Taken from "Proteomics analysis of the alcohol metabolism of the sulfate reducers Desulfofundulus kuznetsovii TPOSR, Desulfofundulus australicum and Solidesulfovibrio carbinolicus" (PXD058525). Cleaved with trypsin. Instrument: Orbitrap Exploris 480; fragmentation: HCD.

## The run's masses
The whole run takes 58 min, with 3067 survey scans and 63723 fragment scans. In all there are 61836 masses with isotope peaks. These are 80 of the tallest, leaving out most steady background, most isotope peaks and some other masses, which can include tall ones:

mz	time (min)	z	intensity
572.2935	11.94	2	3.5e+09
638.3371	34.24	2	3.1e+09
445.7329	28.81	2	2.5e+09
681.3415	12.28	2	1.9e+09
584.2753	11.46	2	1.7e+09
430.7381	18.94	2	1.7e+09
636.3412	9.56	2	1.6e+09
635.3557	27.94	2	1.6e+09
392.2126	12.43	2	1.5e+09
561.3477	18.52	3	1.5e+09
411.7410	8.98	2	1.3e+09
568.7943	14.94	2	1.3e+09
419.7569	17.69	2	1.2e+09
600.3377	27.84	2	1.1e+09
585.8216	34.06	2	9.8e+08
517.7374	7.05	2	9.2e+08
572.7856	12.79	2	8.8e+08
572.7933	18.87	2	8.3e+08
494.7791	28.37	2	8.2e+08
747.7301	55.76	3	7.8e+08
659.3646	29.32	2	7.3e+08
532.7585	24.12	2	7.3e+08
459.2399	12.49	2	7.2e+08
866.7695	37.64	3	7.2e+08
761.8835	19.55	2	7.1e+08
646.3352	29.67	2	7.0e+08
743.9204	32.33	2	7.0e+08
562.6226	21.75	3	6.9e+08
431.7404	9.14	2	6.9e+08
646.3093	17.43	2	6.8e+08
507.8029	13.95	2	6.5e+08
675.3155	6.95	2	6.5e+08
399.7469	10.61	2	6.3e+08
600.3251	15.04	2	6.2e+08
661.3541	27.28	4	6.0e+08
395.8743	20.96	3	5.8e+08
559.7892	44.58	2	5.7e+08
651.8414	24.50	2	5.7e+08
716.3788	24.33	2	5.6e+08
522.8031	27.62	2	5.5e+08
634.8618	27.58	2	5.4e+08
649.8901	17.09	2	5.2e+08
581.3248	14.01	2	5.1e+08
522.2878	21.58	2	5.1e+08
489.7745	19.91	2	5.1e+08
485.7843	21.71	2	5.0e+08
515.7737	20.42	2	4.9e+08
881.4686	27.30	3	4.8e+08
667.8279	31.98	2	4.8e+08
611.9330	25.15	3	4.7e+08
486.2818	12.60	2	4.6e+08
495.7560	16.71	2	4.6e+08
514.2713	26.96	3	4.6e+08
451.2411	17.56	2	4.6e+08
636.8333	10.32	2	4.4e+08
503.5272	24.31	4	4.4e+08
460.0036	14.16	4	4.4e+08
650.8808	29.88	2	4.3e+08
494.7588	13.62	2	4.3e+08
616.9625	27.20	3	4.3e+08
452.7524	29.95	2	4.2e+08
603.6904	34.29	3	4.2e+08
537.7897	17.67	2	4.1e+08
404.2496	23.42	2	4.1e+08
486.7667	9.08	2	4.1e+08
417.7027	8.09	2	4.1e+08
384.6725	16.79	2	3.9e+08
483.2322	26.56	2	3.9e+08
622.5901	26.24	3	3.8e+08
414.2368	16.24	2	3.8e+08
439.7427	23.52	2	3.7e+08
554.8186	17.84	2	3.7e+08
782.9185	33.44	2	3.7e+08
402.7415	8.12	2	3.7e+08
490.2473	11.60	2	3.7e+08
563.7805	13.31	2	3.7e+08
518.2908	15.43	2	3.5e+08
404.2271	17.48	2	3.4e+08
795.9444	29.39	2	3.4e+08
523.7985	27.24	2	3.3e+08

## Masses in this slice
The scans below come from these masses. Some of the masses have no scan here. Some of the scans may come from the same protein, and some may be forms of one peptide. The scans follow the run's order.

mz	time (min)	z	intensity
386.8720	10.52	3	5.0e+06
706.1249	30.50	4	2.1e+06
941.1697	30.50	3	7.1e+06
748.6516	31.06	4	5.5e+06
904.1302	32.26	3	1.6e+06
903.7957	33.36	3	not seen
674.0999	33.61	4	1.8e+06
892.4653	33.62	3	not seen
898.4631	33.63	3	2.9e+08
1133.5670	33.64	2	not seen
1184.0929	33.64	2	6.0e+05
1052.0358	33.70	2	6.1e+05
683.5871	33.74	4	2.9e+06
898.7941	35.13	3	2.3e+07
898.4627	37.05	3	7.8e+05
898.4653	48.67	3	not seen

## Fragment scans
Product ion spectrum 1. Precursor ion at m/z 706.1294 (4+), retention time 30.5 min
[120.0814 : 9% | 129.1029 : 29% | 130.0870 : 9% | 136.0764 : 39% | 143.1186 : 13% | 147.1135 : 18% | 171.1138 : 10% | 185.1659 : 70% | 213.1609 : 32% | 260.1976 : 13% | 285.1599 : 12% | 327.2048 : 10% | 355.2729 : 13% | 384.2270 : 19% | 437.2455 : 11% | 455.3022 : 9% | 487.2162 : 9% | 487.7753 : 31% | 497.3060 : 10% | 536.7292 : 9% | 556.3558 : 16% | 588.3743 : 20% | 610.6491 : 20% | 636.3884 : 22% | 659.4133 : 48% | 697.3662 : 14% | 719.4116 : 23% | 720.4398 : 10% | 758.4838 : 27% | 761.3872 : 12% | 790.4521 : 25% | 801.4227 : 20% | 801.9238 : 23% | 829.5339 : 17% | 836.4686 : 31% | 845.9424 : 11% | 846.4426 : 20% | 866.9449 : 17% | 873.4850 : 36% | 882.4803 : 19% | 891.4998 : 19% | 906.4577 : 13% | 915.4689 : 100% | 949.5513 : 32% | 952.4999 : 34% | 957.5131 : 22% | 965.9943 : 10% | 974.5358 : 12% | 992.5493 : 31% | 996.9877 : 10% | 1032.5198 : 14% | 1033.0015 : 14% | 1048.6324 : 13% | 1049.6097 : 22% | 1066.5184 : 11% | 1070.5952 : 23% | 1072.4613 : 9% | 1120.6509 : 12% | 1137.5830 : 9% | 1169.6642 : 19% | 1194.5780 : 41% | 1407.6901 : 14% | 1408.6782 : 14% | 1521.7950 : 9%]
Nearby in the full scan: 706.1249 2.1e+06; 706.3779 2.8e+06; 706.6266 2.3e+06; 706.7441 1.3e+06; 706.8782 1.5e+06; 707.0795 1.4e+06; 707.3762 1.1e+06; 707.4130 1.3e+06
Candidates:
* KGVGLTYATTPMGADHTAGYAVATNILK [high, 90%]
Marked peaks: 147.11 is y1; 260.20 is y2; 588.37 is y5; 659.41 is y6; 758.48 is y7; 1049.61 is y10; 1120.65 is y11; 801.42 is y16++; 866.94 is y17++; 915.47 is y18++; 610.65 is y18+++; 965.99 is y19++; 846.44 is y25+++; 455.30 is b5; 556.36 is b6; 719.41 is b7; 790.45 is b8; 891.50 is b9; 992.55 is b10; 996.99 is b20++; 1032.52 is b21++; 129.10 is y1-H2O; 130.09 is y1-NH3; 355.27 is y3-H2O; 873.49 is b9-H2O; 437.25 is b9-H2O++; 974.54 is b10-H2O; 487.78 is b10-H2O++; 906.46 is b19-H2O++; 143.12 is internal GL-CO; 171.11 is internal GL; 327.20 is internal GVGL; 136.08 is Y immonium; 801.92 is y16++ M+1

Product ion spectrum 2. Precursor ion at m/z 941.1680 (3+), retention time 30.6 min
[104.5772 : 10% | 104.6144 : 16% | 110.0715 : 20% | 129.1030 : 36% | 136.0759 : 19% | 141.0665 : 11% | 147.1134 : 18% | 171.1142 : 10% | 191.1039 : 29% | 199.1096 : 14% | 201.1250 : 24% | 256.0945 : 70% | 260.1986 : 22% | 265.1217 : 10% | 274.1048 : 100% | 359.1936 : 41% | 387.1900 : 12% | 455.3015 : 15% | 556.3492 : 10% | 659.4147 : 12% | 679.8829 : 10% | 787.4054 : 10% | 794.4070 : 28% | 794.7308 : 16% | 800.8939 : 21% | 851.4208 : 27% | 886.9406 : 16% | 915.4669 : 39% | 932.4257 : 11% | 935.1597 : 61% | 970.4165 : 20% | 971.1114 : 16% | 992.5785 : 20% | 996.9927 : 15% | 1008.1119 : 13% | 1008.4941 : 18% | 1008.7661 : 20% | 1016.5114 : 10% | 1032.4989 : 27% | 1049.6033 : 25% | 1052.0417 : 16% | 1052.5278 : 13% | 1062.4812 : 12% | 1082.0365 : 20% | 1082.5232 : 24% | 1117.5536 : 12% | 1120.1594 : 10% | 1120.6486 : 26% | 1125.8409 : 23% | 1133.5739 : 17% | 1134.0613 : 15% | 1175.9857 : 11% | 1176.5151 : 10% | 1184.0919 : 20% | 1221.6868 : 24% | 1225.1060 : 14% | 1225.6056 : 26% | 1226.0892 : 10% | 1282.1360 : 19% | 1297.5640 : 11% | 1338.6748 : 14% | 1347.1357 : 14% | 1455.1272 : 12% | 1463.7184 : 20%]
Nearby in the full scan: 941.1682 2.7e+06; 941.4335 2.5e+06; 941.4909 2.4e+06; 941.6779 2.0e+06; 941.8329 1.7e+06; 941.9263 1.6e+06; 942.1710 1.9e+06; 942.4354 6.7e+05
The same neutral mass as scan 1, in a different charge state and at about the same time. Shared peaks include scan 1's b20++, b21++, y1, y2, y6, y10, y11 and y18++.
Candidates:
* KGVGLTYATTPMGADHTAGYAVATNILK [very high, 99%]
Marked peaks: 147.11 is y1; 260.20 is y2; 659.41 is y6; 992.58 is y9; 1049.60 is y10; 1120.65 is y11; 1221.69 is y12; 679.88 is y13++; 915.47 is y18++; 1016.51 is y20++; 1052.04 is y21++; 1133.57 is y22++; 1184.09 is y23++; 455.30 is b5; 556.35 is b6; 1463.72 is b15; 800.89 is b16++; 851.42 is b17++; 886.94 is b18++; 996.99 is b20++; 1032.50 is b21++; 1082.04 is b22++; 1117.55 is b23++; 1225.11 is b25++; 129.10 is y1-H2O; 1338.67 is y27-NH3++; 935.16 is prec-H2O+++; 171.11 is internal GL; 199.11 is internal TP; 265.12 is internal TY; 110.07 is H immonium; 136.08 is Y immonium; 1225.61 is b25++ M+1

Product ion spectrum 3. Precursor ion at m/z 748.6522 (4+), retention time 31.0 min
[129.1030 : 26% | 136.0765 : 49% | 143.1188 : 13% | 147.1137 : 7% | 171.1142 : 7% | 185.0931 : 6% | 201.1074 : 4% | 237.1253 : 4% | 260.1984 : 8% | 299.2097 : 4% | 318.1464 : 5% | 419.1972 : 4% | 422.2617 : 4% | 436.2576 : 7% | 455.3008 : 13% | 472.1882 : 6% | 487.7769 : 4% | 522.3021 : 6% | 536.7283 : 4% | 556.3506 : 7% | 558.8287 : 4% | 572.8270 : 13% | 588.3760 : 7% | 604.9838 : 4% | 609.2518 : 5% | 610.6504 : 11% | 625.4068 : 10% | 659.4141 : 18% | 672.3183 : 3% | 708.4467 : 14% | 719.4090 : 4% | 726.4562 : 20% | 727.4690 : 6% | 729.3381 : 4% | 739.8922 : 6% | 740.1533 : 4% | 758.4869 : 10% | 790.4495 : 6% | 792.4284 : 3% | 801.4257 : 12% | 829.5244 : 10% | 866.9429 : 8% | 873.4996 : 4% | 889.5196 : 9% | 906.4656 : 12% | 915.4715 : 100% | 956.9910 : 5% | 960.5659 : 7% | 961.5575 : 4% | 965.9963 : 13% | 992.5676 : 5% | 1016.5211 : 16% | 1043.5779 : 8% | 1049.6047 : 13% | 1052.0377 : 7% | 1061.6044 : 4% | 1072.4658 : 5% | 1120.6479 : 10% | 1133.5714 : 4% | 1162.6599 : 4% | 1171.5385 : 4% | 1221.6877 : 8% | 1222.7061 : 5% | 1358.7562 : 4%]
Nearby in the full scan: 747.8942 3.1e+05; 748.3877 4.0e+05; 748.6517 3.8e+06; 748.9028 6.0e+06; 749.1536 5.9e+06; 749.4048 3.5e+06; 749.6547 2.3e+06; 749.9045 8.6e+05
Relative to scan 1, this peptide measures about 170.09 Da heavier. The peaks in common include scan 1's y7, y10, y11, y16++, y17++, y18++, y18+++ and y19++. Moved by the same mass: that scan's b5 to 625.41 (b7 here), b6 to 726.46 (b8 here), b7 to 889.52 (b9 here), b9 to 1061.60 (b11 here), b10 to 1162.66 (b12 here).
Candidates:
* AVKGVGLTYATTPMGADHTAGYAVATNILK [very high, 99%]
Marked peaks: 147.11 is y1; 260.20 is y2; 588.38 is y5; 659.41 is y6; 758.49 is y7; 829.52 is y8; 1049.60 is y10; 1120.65 is y11; 1221.69 is y12; 1358.76 is y13; 801.43 is y16++; 866.94 is y17++; 915.47 is y18++; 610.65 is y18+++; 966.00 is y19++; 1016.52 is y20++; 1052.04 is y21++; 1133.57 is y22++; 171.11 is b2; 299.21 is b3; 455.30 is b5; 625.41 is b7; 726.46 is b8; 889.52 is b9; 960.57 is b10; 1061.60 is b11; 1162.66 is b12; 129.10 is y1-H2O; 792.43 is y16-H2O++; 906.47 is y18-H2O++; 956.99 is y19-H2O++; 708.45 is b8-H2O; 436.26 is b9-H2O++; 522.30 is b11-H2O++; 572.83 is b12-H2O++; 143.12 is a2; 472.19 is internal PMGAD; 609.25 is internal PMGADH; 136.08 is Y immonium

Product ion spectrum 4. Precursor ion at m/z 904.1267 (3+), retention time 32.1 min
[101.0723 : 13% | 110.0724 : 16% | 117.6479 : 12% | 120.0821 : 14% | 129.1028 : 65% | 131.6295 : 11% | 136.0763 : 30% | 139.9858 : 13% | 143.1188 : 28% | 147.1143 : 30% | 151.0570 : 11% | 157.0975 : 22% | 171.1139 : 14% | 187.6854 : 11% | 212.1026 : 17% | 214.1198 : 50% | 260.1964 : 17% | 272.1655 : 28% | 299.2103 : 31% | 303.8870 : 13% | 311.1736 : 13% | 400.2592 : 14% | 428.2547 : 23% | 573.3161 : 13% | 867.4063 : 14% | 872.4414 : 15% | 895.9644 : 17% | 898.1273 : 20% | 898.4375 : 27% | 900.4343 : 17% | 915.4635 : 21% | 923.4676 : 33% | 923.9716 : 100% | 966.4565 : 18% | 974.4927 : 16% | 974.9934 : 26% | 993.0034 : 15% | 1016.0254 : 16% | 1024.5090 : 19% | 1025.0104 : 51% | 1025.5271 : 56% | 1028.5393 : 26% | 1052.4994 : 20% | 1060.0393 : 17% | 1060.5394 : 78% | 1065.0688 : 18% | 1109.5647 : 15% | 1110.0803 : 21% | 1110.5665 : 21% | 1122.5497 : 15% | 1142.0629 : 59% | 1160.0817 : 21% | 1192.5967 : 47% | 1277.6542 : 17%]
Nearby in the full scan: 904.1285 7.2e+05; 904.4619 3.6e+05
Candidates:
* GVGLTYATTPM(+15.99)GADHTAGYAVATN(+0.98)ILK [low, 50%]
* GVGLTYATTPMGADH(+15.99)TAGYAVATN(+0.98)ILK [very low, 15%]
* anything else [very low, 35%]
Same sequence; the site is what is uncertain.
Marked peaks (first sequence): 147.11 is y1; 260.20 is y2; 923.97 is y18++; 974.49 is y19++; 1025.01 is y20++; 1060.54 is y21++; 1142.06 is y22++; 1192.60 is y23++; 1277.65 is y25++; 157.10 is b2; 214.12 is b3; 428.25 is b5; 915.46 is y18-NH3++; 1016.03 is y20-H2O++; 573.32 is b6-H2O; 1052.50 is b22-H2O++; 129.10 is a2; 400.26 is a5; 898.13 is prec-H2O+++; 898.44 is prec-NH3+++; 143.12 is internal GL-CO; 171.11 is internal GL; 272.17 is internal GLT; 110.07 is H immonium; 136.08 is Y immonium; 974.99 is y19++ M+1

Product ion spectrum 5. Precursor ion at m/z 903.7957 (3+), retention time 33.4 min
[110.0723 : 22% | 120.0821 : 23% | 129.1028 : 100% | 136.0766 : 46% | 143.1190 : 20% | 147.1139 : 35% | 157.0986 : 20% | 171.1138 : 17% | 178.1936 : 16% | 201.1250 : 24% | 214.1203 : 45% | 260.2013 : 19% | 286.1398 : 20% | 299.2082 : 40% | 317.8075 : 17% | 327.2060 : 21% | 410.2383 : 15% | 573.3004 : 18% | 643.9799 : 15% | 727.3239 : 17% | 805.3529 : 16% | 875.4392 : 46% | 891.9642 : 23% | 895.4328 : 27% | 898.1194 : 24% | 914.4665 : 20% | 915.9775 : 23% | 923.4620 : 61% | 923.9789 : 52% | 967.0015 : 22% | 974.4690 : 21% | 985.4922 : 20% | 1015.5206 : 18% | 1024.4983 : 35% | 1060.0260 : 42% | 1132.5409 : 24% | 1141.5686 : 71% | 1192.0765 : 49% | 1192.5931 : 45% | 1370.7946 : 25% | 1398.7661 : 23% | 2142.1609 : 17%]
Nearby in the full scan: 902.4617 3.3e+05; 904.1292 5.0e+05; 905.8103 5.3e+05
Candidates:
* GVGLTYATTPM(+15.99)GADHTAGYAVATNILK [high, 90%]
Marked peaks: 147.11 is y1; 260.20 is y2; 923.46 is y18++; 1024.50 is y20++; 1060.03 is y21++; 1141.57 is y22++; 1192.08 is y23++; 157.10 is b2; 214.12 is b3; 327.21 is b4; 914.47 is y18-H2O++; 1015.52 is y20-H2O++; 1132.54 is y22-H2O++; 410.24 is b5-H2O; 573.30 is b6-H2O; 129.10 is a2; 299.21 is a4; 898.12 is prec-NH3+++; 143.12 is internal GL-CO; 171.11 is internal GL; 110.07 is H immonium; 136.08 is Y immonium

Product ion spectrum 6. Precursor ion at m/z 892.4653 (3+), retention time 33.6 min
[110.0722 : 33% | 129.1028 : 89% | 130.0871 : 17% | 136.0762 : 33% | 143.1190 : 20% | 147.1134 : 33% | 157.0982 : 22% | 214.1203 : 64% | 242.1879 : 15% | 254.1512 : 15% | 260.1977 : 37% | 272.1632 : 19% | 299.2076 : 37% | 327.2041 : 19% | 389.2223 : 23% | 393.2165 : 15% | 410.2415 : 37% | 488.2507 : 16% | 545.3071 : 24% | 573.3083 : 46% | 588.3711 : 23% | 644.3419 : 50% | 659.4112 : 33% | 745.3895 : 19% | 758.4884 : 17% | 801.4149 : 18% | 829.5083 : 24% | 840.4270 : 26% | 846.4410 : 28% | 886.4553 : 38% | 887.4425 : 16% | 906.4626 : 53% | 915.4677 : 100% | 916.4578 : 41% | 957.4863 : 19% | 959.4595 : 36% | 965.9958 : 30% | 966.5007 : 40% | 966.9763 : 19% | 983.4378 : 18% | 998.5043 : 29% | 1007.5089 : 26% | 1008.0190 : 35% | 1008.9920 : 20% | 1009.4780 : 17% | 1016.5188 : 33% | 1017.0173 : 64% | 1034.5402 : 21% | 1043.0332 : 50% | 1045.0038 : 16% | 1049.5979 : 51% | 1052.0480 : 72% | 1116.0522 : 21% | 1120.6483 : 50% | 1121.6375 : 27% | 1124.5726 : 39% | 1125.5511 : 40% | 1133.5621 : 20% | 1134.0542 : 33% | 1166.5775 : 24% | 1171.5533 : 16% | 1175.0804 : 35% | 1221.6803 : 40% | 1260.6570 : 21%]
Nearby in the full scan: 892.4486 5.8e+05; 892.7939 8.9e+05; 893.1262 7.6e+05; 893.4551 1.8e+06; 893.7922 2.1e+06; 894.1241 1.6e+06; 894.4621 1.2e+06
Compared with scan 5, this peptide measures about 33.99 Da lighter. Shared peaks include that scan's b2, b3, b4, y1 and y2. Moved by the same mass, divided by the ion's charge: scan 5's y20++ to 1007.51, y21++ to 1043.03, y22++ to 1124.57, y23++ to 1175.08.
Candidates:
* GVGLTYAT(-18.01)TPMGADHTAGYAVATNILK [low, 60%]
* GVGLT(-18.01)YATTPMGADHTAGYAVATNILK [very low, 15%]
* GVGLTYATT(-18.01)PMGADHTAGYAVATNILK [very low, 5%]
* anything else [very low, 20%]
Same sequence; the site is what is uncertain.
Marked peaks (first sequence): 147.11 is y1; 260.20 is y2; 588.37 is y5; 659.41 is y6; 758.49 is y7; 829.51 is y8; 1049.60 is y10; 1120.65 is y11; 1221.68 is y12; 801.41 is y16++; 915.47 is y18++; 966.00 is y19++; 1007.51 is y20++; 1043.03 is y21++; 1124.57 is y22++; 1175.08 is y23++; 840.43 is y25+++; 157.10 is b2; 214.12 is b3; 327.20 is b4; 745.39 is b8; 846.44 is b9; 959.46 is b20++; 1008.99 is b21++; 130.09 is y1-NH3; 242.19 is y2-H2O; 906.46 is y18-H2O++; 957.49 is y19-NH3++; 998.50 is y20-H2O++; 1116.05 is y22-NH3++; 1166.58 is y23-NH3++; 410.24 is b5-H2O; 573.31 is b6-H2O; 644.34 is b7-H2O; 129.10 is a2; 299.21 is a4; 886.46 is prec-H2O+++; 254.15 is internal GLT-H2O; 272.16 is internal GLT; 110.07 is H immonium; 136.08 is Y immonium; 966.50 is y19++ M+1; 1008.02 is y20++ M+1

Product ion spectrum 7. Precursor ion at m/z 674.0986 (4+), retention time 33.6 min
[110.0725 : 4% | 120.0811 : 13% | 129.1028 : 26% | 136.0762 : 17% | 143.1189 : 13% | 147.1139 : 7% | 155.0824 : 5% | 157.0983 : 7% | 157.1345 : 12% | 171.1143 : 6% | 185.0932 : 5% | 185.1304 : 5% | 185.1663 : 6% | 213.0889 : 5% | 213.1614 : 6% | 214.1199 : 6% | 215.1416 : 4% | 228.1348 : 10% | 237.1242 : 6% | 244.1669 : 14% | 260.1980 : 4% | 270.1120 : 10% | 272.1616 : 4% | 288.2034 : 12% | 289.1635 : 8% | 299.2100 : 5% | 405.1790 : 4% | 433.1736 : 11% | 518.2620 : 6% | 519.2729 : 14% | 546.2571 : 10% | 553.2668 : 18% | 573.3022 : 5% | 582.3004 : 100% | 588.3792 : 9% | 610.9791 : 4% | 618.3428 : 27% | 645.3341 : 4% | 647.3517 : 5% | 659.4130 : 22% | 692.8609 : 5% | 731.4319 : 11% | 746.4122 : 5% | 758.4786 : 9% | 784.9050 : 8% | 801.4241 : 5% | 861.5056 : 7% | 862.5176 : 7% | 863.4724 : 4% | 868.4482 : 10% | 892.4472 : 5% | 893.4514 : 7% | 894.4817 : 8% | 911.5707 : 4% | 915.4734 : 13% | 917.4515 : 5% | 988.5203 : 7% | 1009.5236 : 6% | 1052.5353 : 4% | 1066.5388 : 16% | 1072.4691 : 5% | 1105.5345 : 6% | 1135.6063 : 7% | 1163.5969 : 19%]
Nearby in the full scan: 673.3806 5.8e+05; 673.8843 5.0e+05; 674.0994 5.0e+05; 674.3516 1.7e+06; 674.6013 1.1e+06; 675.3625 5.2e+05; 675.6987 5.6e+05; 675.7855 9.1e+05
Compared with scan 5, the neutral mass is about 16.00 Da lighter. Shared peaks include scan 5's b2, b3, y1 and y2. Shifted by that mass, divided by the ion's charge: scan 5's y18++ to 915.47.
Candidates:
* GVGLTYATTPMGADHTAGYAVATNILK [high, 90%]
Marked peaks: 147.11 is y1; 260.20 is y2; 244.17 is y4++; 588.38 is y5; 659.41 is y6; 758.48 is y7; 801.42 is y16++; 915.47 is y18++; 157.10 is b2; 214.12 is b3; 573.30 is b6-H2O; 129.10 is a2; 272.16 is internal GLT; 110.07 is H immonium; 136.08 is Y immonium

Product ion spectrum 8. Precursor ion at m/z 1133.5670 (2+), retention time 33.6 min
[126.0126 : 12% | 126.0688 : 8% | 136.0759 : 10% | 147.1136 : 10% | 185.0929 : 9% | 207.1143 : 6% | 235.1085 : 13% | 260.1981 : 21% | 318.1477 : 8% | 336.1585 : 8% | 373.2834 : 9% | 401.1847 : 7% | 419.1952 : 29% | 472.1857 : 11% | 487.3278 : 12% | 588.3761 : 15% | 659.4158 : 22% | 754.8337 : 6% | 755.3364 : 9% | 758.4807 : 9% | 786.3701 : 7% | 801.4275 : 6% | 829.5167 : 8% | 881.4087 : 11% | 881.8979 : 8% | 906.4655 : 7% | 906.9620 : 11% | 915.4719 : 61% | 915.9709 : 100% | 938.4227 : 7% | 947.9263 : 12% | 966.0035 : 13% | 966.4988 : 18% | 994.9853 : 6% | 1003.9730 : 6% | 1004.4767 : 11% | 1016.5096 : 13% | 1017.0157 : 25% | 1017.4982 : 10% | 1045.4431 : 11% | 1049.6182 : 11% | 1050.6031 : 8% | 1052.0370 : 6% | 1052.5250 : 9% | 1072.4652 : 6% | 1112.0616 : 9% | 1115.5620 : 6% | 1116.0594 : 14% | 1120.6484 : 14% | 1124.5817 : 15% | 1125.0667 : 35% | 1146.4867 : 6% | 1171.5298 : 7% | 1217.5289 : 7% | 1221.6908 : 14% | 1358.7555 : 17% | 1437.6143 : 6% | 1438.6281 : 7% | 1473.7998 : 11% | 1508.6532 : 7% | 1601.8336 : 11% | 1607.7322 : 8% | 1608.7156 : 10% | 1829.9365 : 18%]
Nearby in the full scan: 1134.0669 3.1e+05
Compared with scan 7, this peptide measures about 427.25 Da lighter. The peaks in common include that scan's y1, y2, y5, y6, y7, y16++ and y18++.
Candidates:
* YATTPMGADHTAGYAVATNILK [very high, 99%]
Marked peaks: 147.11 is y1; 260.20 is y2; 373.28 is y3; 487.33 is y4; 588.38 is y5; 659.42 is y6; 758.48 is y7; 829.52 is y8; 1049.62 is y10; 1120.65 is y11; 1221.69 is y12; 1358.76 is y13; 1473.80 is y14; 1601.83 is y16; 801.43 is y16++; 1829.94 is y18; 915.47 is y18++; 966.00 is y19++; 1016.51 is y20++; 1052.04 is y21++; 235.11 is b2; 336.16 is b3; 1045.44 is b10; 1146.49 is b11; 1217.53 is b12; 1437.61 is b14; 1508.65 is b15; 754.83 is b15++; 1607.73 is b16; 1003.97 is b20++; 906.47 is y18-H2O++; 906.96 is y18-NH3++; 318.15 is b3-H2O; 419.20 is b4-H2O; 881.41 is b18-H2O++; 938.42 is b19-H2O++; 994.99 is b20-H2O++; 207.11 is a2; 1124.58 is prec-H2O++; 1125.07 is prec-NH3++; 472.19 is internal PMGAD; 136.08 is Y immonium; 755.34 is b15++ M+1; 915.97 is y18++ M+1; 966.50 is y19++ M+1; 1004.48 is b20++ M+1; 1017.02 is y20++ M+1; 1438.63 is b14 M+1

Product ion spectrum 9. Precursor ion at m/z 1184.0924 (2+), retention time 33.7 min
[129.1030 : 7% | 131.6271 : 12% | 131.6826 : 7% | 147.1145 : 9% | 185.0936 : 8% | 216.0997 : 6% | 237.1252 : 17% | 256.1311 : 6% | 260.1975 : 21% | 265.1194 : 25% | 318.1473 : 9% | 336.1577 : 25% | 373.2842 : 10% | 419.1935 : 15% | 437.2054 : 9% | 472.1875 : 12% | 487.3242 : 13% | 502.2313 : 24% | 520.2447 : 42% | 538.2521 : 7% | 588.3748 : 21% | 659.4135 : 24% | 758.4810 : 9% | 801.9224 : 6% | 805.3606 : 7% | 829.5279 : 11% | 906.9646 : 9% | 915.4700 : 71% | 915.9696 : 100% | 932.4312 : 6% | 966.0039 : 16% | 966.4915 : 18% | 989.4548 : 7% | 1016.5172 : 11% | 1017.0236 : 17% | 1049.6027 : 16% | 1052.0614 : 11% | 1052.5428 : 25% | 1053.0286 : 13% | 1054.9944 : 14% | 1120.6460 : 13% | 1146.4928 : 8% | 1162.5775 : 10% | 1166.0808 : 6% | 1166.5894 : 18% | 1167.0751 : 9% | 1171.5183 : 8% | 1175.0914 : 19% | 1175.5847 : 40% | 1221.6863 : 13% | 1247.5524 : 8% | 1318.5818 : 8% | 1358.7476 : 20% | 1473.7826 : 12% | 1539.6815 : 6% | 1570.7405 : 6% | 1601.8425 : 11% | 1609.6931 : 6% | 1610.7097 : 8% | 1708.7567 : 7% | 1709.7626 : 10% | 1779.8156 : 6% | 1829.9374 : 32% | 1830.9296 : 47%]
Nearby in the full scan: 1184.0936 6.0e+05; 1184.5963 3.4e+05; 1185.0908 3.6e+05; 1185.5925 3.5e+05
Against scan 8, the neutral mass is about 101.05 Da heavier. Shared peaks include that scan's y12, y13, y14, y16, y18, y18++, y19++ and y20++. Shifted by that mass: scan 8's b2 to 336.16 (b3 here), b3 to 437.21 (b4 here), b10 to 1146.49 (b11 here), b11 to 1247.55 (b12 here), b12 to 1318.58 (b13 here).
Candidates:
* TYATTPMGADHTAGYAVATNILK [very high, 99%]
Marked peaks: 147.11 is y1; 260.20 is y2; 373.28 is y3; 487.32 is y4; 588.37 is y5; 659.41 is y6; 758.48 is y7; 829.53 is y8; 1049.60 is y10; 1120.65 is y11; 1221.69 is y12; 1358.75 is y13; 1473.78 is y14; 1601.84 is y16; 1829.94 is y18; 915.47 is y18++; 966.00 is y19++; 1016.52 is y20++; 265.12 is b2; 336.16 is b3; 437.21 is b4; 538.25 is b5; 1146.49 is b11; 1247.55 is b12; 1318.58 is b13; 1609.69 is b16; 805.36 is b16++; 1708.76 is b17; 1779.82 is b18; 129.10 is y1-H2O; 906.96 is y18-NH3++; 318.15 is b3-H2O; 419.19 is b4-H2O; 520.24 is b5-H2O; 989.45 is b20-NH3++; 237.13 is a2; 1175.09 is prec-H2O++; 1175.58 is prec-NH3++; 216.10 is internal TN; 472.19 is internal PMGAD; 915.97 is y18++ M+1; 1017.02 is y20++ M+1; 1610.71 is b16 M+1; 1709.76 is b17 M+1; 1830.93 is y18 M+1

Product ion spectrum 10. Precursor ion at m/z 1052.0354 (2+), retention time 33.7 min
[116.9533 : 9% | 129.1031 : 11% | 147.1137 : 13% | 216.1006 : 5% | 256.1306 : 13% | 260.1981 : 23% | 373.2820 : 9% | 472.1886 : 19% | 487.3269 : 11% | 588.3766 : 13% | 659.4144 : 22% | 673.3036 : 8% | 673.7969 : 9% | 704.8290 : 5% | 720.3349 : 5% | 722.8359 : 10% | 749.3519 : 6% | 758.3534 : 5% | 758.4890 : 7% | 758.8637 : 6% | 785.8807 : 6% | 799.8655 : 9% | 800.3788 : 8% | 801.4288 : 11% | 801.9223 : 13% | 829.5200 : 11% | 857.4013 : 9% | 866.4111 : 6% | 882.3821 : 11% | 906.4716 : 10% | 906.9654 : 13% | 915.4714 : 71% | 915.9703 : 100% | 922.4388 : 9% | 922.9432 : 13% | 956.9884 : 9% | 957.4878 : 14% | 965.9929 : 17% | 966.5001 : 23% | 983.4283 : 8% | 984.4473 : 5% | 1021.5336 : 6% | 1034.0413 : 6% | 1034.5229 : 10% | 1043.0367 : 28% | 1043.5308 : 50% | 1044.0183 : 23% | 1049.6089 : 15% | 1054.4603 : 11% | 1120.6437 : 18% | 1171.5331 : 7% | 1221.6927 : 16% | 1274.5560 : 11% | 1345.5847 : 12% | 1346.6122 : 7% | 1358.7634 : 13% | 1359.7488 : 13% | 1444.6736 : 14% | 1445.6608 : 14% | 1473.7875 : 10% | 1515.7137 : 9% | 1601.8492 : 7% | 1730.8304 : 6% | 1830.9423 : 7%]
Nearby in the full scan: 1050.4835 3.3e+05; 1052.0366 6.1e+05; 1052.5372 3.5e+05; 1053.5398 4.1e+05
Against scan 8, this peptide measures about 163.06 Da lighter. The peaks in common include scan 8's y11, y12, y13, y14, y16, y16++, y18++ and y19++. Moved by the same mass: scan 8's b10 to 882.38 (b9 here), b11 to 983.43 (b10 here), b12 to 1054.46 (b11 here), b14 to 1274.56 (b13 here), b15 to 1345.58 (b14 here).
Candidates:
* ATTPMGADHTAGYAVATNILK [very high, 99%]
Marked peaks: 147.11 is y1; 260.20 is y2; 373.28 is y3; 487.33 is y4; 588.38 is y5; 659.41 is y6; 758.49 is y7; 829.52 is y8; 1049.61 is y10; 1120.64 is y11; 1221.69 is y12; 1358.76 is y13; 1473.79 is y14; 1601.85 is y16; 801.43 is y16++; 915.47 is y18++; 965.99 is y19++; 882.38 is b9; 983.43 is b10; 1054.46 is b11; 1274.56 is b13; 1345.58 is b14; 673.30 is b14++; 1444.67 is b15; 722.84 is b15++; 1515.71 is b16; 758.35 is b16++; 922.44 is b19++; 129.10 is y1-H2O; 906.47 is y18-H2O++; 906.97 is y18-NH3++; 956.99 is y19-H2O++; 957.49 is y19-NH3++; 256.13 is b3-H2O; 749.35 is b16-H2O++; 799.87 is b17-H2O++; 1043.04 is prec-H2O++; 1043.53 is prec-NH3++; 216.10 is internal TN; 472.19 is internal PMGAD; 915.97 is y18++ M+1; 922.94 is b19++ M+1; 966.50 is y19++ M+1

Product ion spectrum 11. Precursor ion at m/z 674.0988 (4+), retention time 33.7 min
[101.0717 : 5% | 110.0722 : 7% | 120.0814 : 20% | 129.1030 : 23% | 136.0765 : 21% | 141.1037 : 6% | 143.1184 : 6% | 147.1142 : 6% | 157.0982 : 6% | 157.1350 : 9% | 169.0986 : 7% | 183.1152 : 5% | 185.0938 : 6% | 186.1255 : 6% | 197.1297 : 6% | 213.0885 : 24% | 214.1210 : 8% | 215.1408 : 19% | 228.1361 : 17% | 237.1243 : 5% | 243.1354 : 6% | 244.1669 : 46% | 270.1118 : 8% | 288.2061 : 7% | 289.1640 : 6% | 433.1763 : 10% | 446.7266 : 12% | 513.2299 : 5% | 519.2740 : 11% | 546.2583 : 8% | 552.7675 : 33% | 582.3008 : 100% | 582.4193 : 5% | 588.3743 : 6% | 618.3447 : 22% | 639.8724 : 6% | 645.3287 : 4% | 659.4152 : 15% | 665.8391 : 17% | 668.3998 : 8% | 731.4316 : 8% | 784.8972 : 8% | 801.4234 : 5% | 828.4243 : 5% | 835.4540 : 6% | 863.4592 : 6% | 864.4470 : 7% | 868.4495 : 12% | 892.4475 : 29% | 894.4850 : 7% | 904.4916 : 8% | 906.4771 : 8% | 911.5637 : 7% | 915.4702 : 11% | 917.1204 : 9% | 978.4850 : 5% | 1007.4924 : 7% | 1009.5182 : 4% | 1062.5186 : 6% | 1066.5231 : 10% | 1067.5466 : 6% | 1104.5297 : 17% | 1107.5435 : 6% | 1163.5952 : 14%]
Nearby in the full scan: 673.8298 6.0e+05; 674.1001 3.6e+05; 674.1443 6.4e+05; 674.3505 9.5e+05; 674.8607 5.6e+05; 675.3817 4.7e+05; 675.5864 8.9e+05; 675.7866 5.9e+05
Same precursor as scan 7 and at about the same time. Recurring here: scan 7's b2, b3, y1, y4++, y5, y6, y16++ and y18++.
Candidates:
* GVGLTYATTPMGADHTAGYAVATNILK [high, 90%]
Marked peaks: 147.11 is y1; 244.17 is y4++; 588.37 is y5; 659.42 is y6; 801.42 is y16++; 915.47 is y18++; 157.10 is b2; 214.12 is b3; 864.45 is b9; 129.10 is a2; 186.13 is a3; 110.07 is H immonium; 136.08 is Y immonium

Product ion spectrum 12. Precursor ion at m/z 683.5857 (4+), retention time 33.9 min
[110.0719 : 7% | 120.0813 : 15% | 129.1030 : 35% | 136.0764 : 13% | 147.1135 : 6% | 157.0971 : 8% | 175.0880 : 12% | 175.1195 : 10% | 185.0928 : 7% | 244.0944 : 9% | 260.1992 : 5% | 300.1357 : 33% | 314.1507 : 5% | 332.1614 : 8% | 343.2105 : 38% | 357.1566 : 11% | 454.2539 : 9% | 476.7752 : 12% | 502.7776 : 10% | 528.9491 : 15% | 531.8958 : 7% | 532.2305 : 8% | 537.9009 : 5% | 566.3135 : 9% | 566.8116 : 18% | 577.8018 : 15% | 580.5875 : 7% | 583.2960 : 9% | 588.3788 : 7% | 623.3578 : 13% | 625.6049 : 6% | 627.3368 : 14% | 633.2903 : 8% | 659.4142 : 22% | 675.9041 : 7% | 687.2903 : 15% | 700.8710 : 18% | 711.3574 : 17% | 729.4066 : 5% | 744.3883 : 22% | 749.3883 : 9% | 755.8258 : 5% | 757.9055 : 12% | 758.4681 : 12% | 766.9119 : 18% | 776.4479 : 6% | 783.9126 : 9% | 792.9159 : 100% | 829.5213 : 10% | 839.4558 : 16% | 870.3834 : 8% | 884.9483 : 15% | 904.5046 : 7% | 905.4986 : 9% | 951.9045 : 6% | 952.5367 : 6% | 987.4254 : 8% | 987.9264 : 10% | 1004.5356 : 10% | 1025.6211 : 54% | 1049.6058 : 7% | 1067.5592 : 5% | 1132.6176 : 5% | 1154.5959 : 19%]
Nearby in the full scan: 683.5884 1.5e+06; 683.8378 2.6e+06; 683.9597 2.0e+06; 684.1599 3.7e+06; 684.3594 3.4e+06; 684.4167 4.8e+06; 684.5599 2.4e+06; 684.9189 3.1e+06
Candidates:
* GVGLTYATTPMGADHTAGYAVATNILK and a calcium ion in place of two protons (+37.947 Da), position not fixed by the fragments [low, 40%]
* anything else [low, 60%]
Marked peaks: 147.11 is y1; 260.20 is y2; 588.38 is y5; 659.41 is y6; 758.47 is y7; 829.52 is y8; 1049.61 is y10; 157.10 is b2; 755.83 is b15++; 870.38 is b18++; 951.90 is b19++; 987.43 is b20++; 129.10 is a2; 110.07 is H immonium; 136.08 is Y immonium; 987.93 is b20++ M+1

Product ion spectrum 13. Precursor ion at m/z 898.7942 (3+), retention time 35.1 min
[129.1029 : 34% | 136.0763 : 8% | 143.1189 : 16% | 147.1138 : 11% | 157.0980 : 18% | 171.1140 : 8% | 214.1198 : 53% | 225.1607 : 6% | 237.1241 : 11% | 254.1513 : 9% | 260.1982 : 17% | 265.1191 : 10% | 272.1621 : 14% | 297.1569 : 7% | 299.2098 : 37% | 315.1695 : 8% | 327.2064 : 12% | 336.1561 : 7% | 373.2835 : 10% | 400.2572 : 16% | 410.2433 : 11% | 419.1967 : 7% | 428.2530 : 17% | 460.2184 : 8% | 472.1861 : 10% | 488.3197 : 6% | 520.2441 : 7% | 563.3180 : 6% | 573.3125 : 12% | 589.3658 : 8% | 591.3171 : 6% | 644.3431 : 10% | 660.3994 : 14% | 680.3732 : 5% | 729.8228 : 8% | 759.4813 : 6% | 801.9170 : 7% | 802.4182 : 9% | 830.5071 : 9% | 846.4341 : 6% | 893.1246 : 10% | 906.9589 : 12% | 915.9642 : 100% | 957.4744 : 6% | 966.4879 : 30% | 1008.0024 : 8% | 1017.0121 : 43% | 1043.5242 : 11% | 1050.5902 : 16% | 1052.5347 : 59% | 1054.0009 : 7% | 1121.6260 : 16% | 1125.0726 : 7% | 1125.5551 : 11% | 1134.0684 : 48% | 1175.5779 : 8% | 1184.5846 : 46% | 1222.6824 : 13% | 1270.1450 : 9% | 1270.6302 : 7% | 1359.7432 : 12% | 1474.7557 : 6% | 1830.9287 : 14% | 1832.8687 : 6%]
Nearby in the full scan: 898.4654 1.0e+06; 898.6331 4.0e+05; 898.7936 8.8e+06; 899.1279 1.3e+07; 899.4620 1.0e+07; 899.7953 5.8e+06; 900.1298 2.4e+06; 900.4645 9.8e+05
Relative to scan 11, the neutral mass is about 0.99 Da heavier. Shared peaks include scan 11's b2, b3 and y1. Moved by the same mass, divided by the ion's charge: that scan's y5 to 589.37, y6 to 660.40, y16++ to 801.92, y18++ to 915.96.
Candidates:
* GVGLTYATTPMGADHTAGYAVATN(+0.98)ILK [very high, 98%]
Marked peaks: 147.11 is y1; 260.20 is y2; 373.28 is y3; 488.32 is y4; 589.37 is y5; 660.40 is y6; 830.51 is y8; 1050.59 is y10; 1121.63 is y11; 1222.68 is y12; 1359.74 is y13; 680.37 is y13++; 1474.76 is y14; 801.92 is y16++; 1830.93 is y18; 915.96 is y18++; 966.49 is y19++; 1017.01 is y20++; 1052.53 is y21++; 1134.07 is y22++; 1184.58 is y23++; 157.10 is b2; 214.12 is b3; 327.21 is b4; 428.25 is b5; 591.32 is b6; 906.96 is y18-H2O++; 957.47 is y19-H2O++; 1008.00 is y20-H2O++; 1043.52 is y21-H2O++; 1125.07 is y22-H2O++; 1125.56 is y22-NH3++; 1175.58 is y23-H2O++; 410.24 is b5-H2O; 573.31 is b6-H2O; 644.34 is b7-H2O; 846.43 is b9-H2O; 129.10 is a2; 299.21 is a4; 400.26 is a5; 893.12 is prec-NH3+++; 143.12 is internal GL-CO; 171.11 is internal GL; 237.12 is internal TY-CO; 254.15 is internal GLT-H2O; 265.12 is internal TY; 272.16 is internal GLT; 336.16 is internal TYA; 472.19 is internal PMGAD; 136.08 is Y immonium; 802.42 is y16++ M+1

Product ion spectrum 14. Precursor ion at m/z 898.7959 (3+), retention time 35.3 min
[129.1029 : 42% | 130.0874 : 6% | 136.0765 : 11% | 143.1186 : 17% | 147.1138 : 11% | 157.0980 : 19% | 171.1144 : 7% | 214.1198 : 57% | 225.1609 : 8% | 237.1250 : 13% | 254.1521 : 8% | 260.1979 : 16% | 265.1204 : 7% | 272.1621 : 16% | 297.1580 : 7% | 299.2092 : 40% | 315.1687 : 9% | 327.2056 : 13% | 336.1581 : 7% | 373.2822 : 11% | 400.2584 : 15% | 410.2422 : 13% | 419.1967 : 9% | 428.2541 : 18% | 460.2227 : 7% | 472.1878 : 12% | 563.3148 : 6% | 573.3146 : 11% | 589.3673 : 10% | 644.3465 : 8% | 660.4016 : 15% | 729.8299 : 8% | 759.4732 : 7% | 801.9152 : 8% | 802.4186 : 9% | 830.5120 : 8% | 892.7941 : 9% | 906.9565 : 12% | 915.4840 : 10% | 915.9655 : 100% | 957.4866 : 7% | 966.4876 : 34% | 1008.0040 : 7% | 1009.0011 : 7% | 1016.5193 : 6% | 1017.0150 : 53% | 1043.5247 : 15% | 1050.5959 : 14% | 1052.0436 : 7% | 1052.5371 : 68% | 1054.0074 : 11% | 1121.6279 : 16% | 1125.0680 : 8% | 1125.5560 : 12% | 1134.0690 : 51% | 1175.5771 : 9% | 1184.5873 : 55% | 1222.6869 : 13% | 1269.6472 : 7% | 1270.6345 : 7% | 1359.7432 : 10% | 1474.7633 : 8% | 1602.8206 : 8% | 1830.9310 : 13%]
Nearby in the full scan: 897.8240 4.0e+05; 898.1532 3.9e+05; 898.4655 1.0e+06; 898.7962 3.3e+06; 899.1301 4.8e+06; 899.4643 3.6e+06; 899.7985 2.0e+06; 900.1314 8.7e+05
Same precursor as scan 13 and at about the same time. Recurring here: that scan's y16++, y18, y18++, y19++, y20++, y21++, y22++ and y23++.
Candidates:
* GVGLTYATTPMGADHTAGYAVATN(+0.98)ILK [high, 95%]
Marked peaks: 147.11 is y1; 260.20 is y2; 373.28 is y3; 589.37 is y5; 660.40 is y6; 759.47 is y7; 830.51 is y8; 1050.60 is y10; 1121.63 is y11; 1222.69 is y12; 1359.74 is y13; 1474.76 is y14; 1602.82 is y16; 801.92 is y16++; 1830.93 is y18; 915.97 is y18++; 966.49 is y19++; 1017.02 is y20++; 1052.54 is y21++; 1134.07 is y22++; 1184.59 is y23++; 1269.65 is y25++; 157.10 is b2; 214.12 is b3; 327.21 is b4; 428.25 is b5; 130.09 is y1-NH3; 906.96 is y18-H2O++; 957.49 is y19-H2O++; 1008.00 is y20-H2O++; 1043.52 is y21-H2O++; 1125.07 is y22-H2O++; 1125.56 is y22-NH3++; 1175.58 is y23-H2O++; 410.24 is b5-H2O; 573.31 is b6-H2O; 644.35 is b7-H2O; 1009.00 is b21-H2O++; 129.10 is a2; 299.21 is a4; 400.26 is a5; 892.79 is prec-H2O+++; 143.12 is internal GL-CO; 171.11 is internal GL; 237.13 is internal TY-CO; 254.15 is internal GLT-H2O; 265.12 is internal TY; 272.16 is internal GLT; 336.16 is internal TYA; 472.19 is internal PMGAD; 136.08 is Y immonium; 802.42 is y16++ M+1

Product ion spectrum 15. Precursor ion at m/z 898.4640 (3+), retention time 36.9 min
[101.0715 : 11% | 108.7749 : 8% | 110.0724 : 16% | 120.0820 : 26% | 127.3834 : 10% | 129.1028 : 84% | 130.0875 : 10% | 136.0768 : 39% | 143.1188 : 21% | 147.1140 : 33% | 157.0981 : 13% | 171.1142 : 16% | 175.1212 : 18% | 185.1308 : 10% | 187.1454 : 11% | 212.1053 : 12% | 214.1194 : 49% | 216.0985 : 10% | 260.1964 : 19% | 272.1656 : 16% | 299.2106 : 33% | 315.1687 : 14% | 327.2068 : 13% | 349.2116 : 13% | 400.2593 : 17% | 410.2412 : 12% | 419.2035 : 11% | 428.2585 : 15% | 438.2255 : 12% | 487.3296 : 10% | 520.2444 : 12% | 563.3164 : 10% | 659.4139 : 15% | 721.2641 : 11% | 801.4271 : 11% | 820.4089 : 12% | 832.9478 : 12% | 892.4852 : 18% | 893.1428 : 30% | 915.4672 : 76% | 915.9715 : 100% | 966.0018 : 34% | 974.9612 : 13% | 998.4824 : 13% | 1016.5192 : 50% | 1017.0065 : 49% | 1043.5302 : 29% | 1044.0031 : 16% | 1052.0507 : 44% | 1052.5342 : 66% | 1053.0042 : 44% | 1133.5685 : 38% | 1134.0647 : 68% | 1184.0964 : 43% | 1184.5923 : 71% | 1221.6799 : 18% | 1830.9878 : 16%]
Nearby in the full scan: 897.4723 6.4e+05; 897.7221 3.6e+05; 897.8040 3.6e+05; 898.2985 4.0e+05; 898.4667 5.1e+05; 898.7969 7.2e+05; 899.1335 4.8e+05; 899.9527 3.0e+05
Same neutral mass as scan 11, at another charge, but 3 min later. Recurring here: that scan's b2, b3, y1, y6, y16++ and y18++.
Candidates:
* GVGLTYATTPMGADHTAGYAVATNILK [very high, 99%]
Marked peaks: 147.11 is y1; 260.20 is y2; 187.15 is y3++; 487.33 is y4; 659.41 is y6; 1221.68 is y12; 801.43 is y16++; 915.47 is y18++; 966.00 is y19++; 1016.52 is y20++; 1052.05 is y21++; 1133.57 is y22++; 1184.10 is y23++; 157.10 is b2; 214.12 is b3; 327.21 is b4; 428.26 is b5; 130.09 is y1-NH3; 1043.53 is y21-NH3++; 410.24 is b5-H2O; 129.10 is a2; 299.21 is a4; 400.26 is a5; 143.12 is internal GL-CO; 171.11 is internal GL; 216.10 is internal TN; 110.07 is H immonium; 136.08 is Y immonium; 915.97 is y18++ M+1; 1134.06 is y22++ M+1; 1184.59 is y23++ M+1

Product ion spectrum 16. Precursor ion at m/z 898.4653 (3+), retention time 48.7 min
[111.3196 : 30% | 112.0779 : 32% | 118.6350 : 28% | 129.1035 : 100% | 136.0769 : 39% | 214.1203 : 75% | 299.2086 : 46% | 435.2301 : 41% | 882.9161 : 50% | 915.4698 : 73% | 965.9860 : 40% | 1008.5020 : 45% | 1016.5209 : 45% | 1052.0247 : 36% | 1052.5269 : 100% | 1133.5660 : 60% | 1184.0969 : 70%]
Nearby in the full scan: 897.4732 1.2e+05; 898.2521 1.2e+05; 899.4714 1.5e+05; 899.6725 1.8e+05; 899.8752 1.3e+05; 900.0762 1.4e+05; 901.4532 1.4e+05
Same precursor as scan 15, but 12 min later. The peaks in common include scan 15's b3, y18++, y19++, y20++, y22++ and y23++.
Candidates:
* GVGLTYATTPMGADHTAGYAVATNILK [high, 90%]
Marked peaks: 915.47 is y18++; 965.99 is y19++; 1016.52 is y20++; 1052.02 is y21++; 1133.57 is y22++; 1184.10 is y23++; 214.12 is b3; 129.10 is a2; 136.08 is Y immonium

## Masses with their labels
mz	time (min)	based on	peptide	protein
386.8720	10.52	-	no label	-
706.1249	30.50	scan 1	KGVGLTYATTPMGADHTAGYAVATNILK	Aldehyde ferredoxin oxidoreductase (A0A4V0YQC8)
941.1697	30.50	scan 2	KGVGLTYATTPMGADHTAGYAVATNILK	Aldehyde ferredoxin oxidoreductase (A0A4V0YQC8)
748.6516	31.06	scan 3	AVKGVGLTYATTPMGADHTAGYAVATNILK	Aldehyde ferredoxin oxidoreductase (A0A4V0YQC8)
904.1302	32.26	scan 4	GVGLTYATTPM(+15.99)GADHTAGYAVATN(+0.98)ILK (uncertain)	Aldehyde ferredoxin oxidoreductase (A0A4V0YQC8), if the peptide is right
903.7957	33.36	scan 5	GVGLTYATTPM(+15.99)GADHTAGYAVATNILK	Aldehyde ferredoxin oxidoreductase (A0A4V0YQC8)
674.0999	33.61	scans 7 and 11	GVGLTYATTPMGADHTAGYAVATNILK	Aldehyde ferredoxin oxidoreductase (A0A4V0YQC8)
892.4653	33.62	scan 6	GVGLTYAT(-18.01)TPMGADHTAGYAVATNILK (site uncertain)	Aldehyde ferredoxin oxidoreductase (A0A4V0YQC8)
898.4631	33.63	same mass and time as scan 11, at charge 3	GVGLTYATTPMGADHTAGYAVATNILK	Aldehyde ferredoxin oxidoreductase (A0A4V0YQC8)
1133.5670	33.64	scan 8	YATTPMGADHTAGYAVATNILK	Aldehyde ferredoxin oxidoreductase (A0A4V0YQC8)
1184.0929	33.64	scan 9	TYATTPMGADHTAGYAVATNILK	Aldehyde ferredoxin oxidoreductase (A0A4V0YQC8)
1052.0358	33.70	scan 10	ATTPMGADHTAGYAVATNILK	Aldehyde ferredoxin oxidoreductase (A0A4V0YQC8)
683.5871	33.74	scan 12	GVGLTYATTPMGADHTAGYAVATNILK, carrying a calcium ion in place of two protons (+37.947 Da) at an undetermined site (only a guess)	Aldehyde ferredoxin oxidoreductase (A0A4V0YQC8), if the peptide is right
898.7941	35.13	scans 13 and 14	GVGLTYATTPMGADHTAGYAVATN(+0.98)ILK	Aldehyde ferredoxin oxidoreductase (A0A4V0YQC8)
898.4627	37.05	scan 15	GVGLTYATTPMGADHTAGYAVATNILK	Aldehyde ferredoxin oxidoreductase (A0A4V0YQC8)
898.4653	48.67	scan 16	GVGLTYATTPMGADHTAGYAVATNILK	Aldehyde ferredoxin oxidoreductase (A0A4V0YQC8)

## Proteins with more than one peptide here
- Scans 1, 2, 3, 5, 6, 7, 8, 9, 10, 11, 13, 14, 15 and 16: 6 peptides of Aldehyde ferredoxin oxidoreductase (C3Y92_00790, A0A4V0YQC8, Solidesulfovibrio carbinolicus). These scans cover residues 424-453 of its 575 residues. Scans 4 and 12 may belong here too.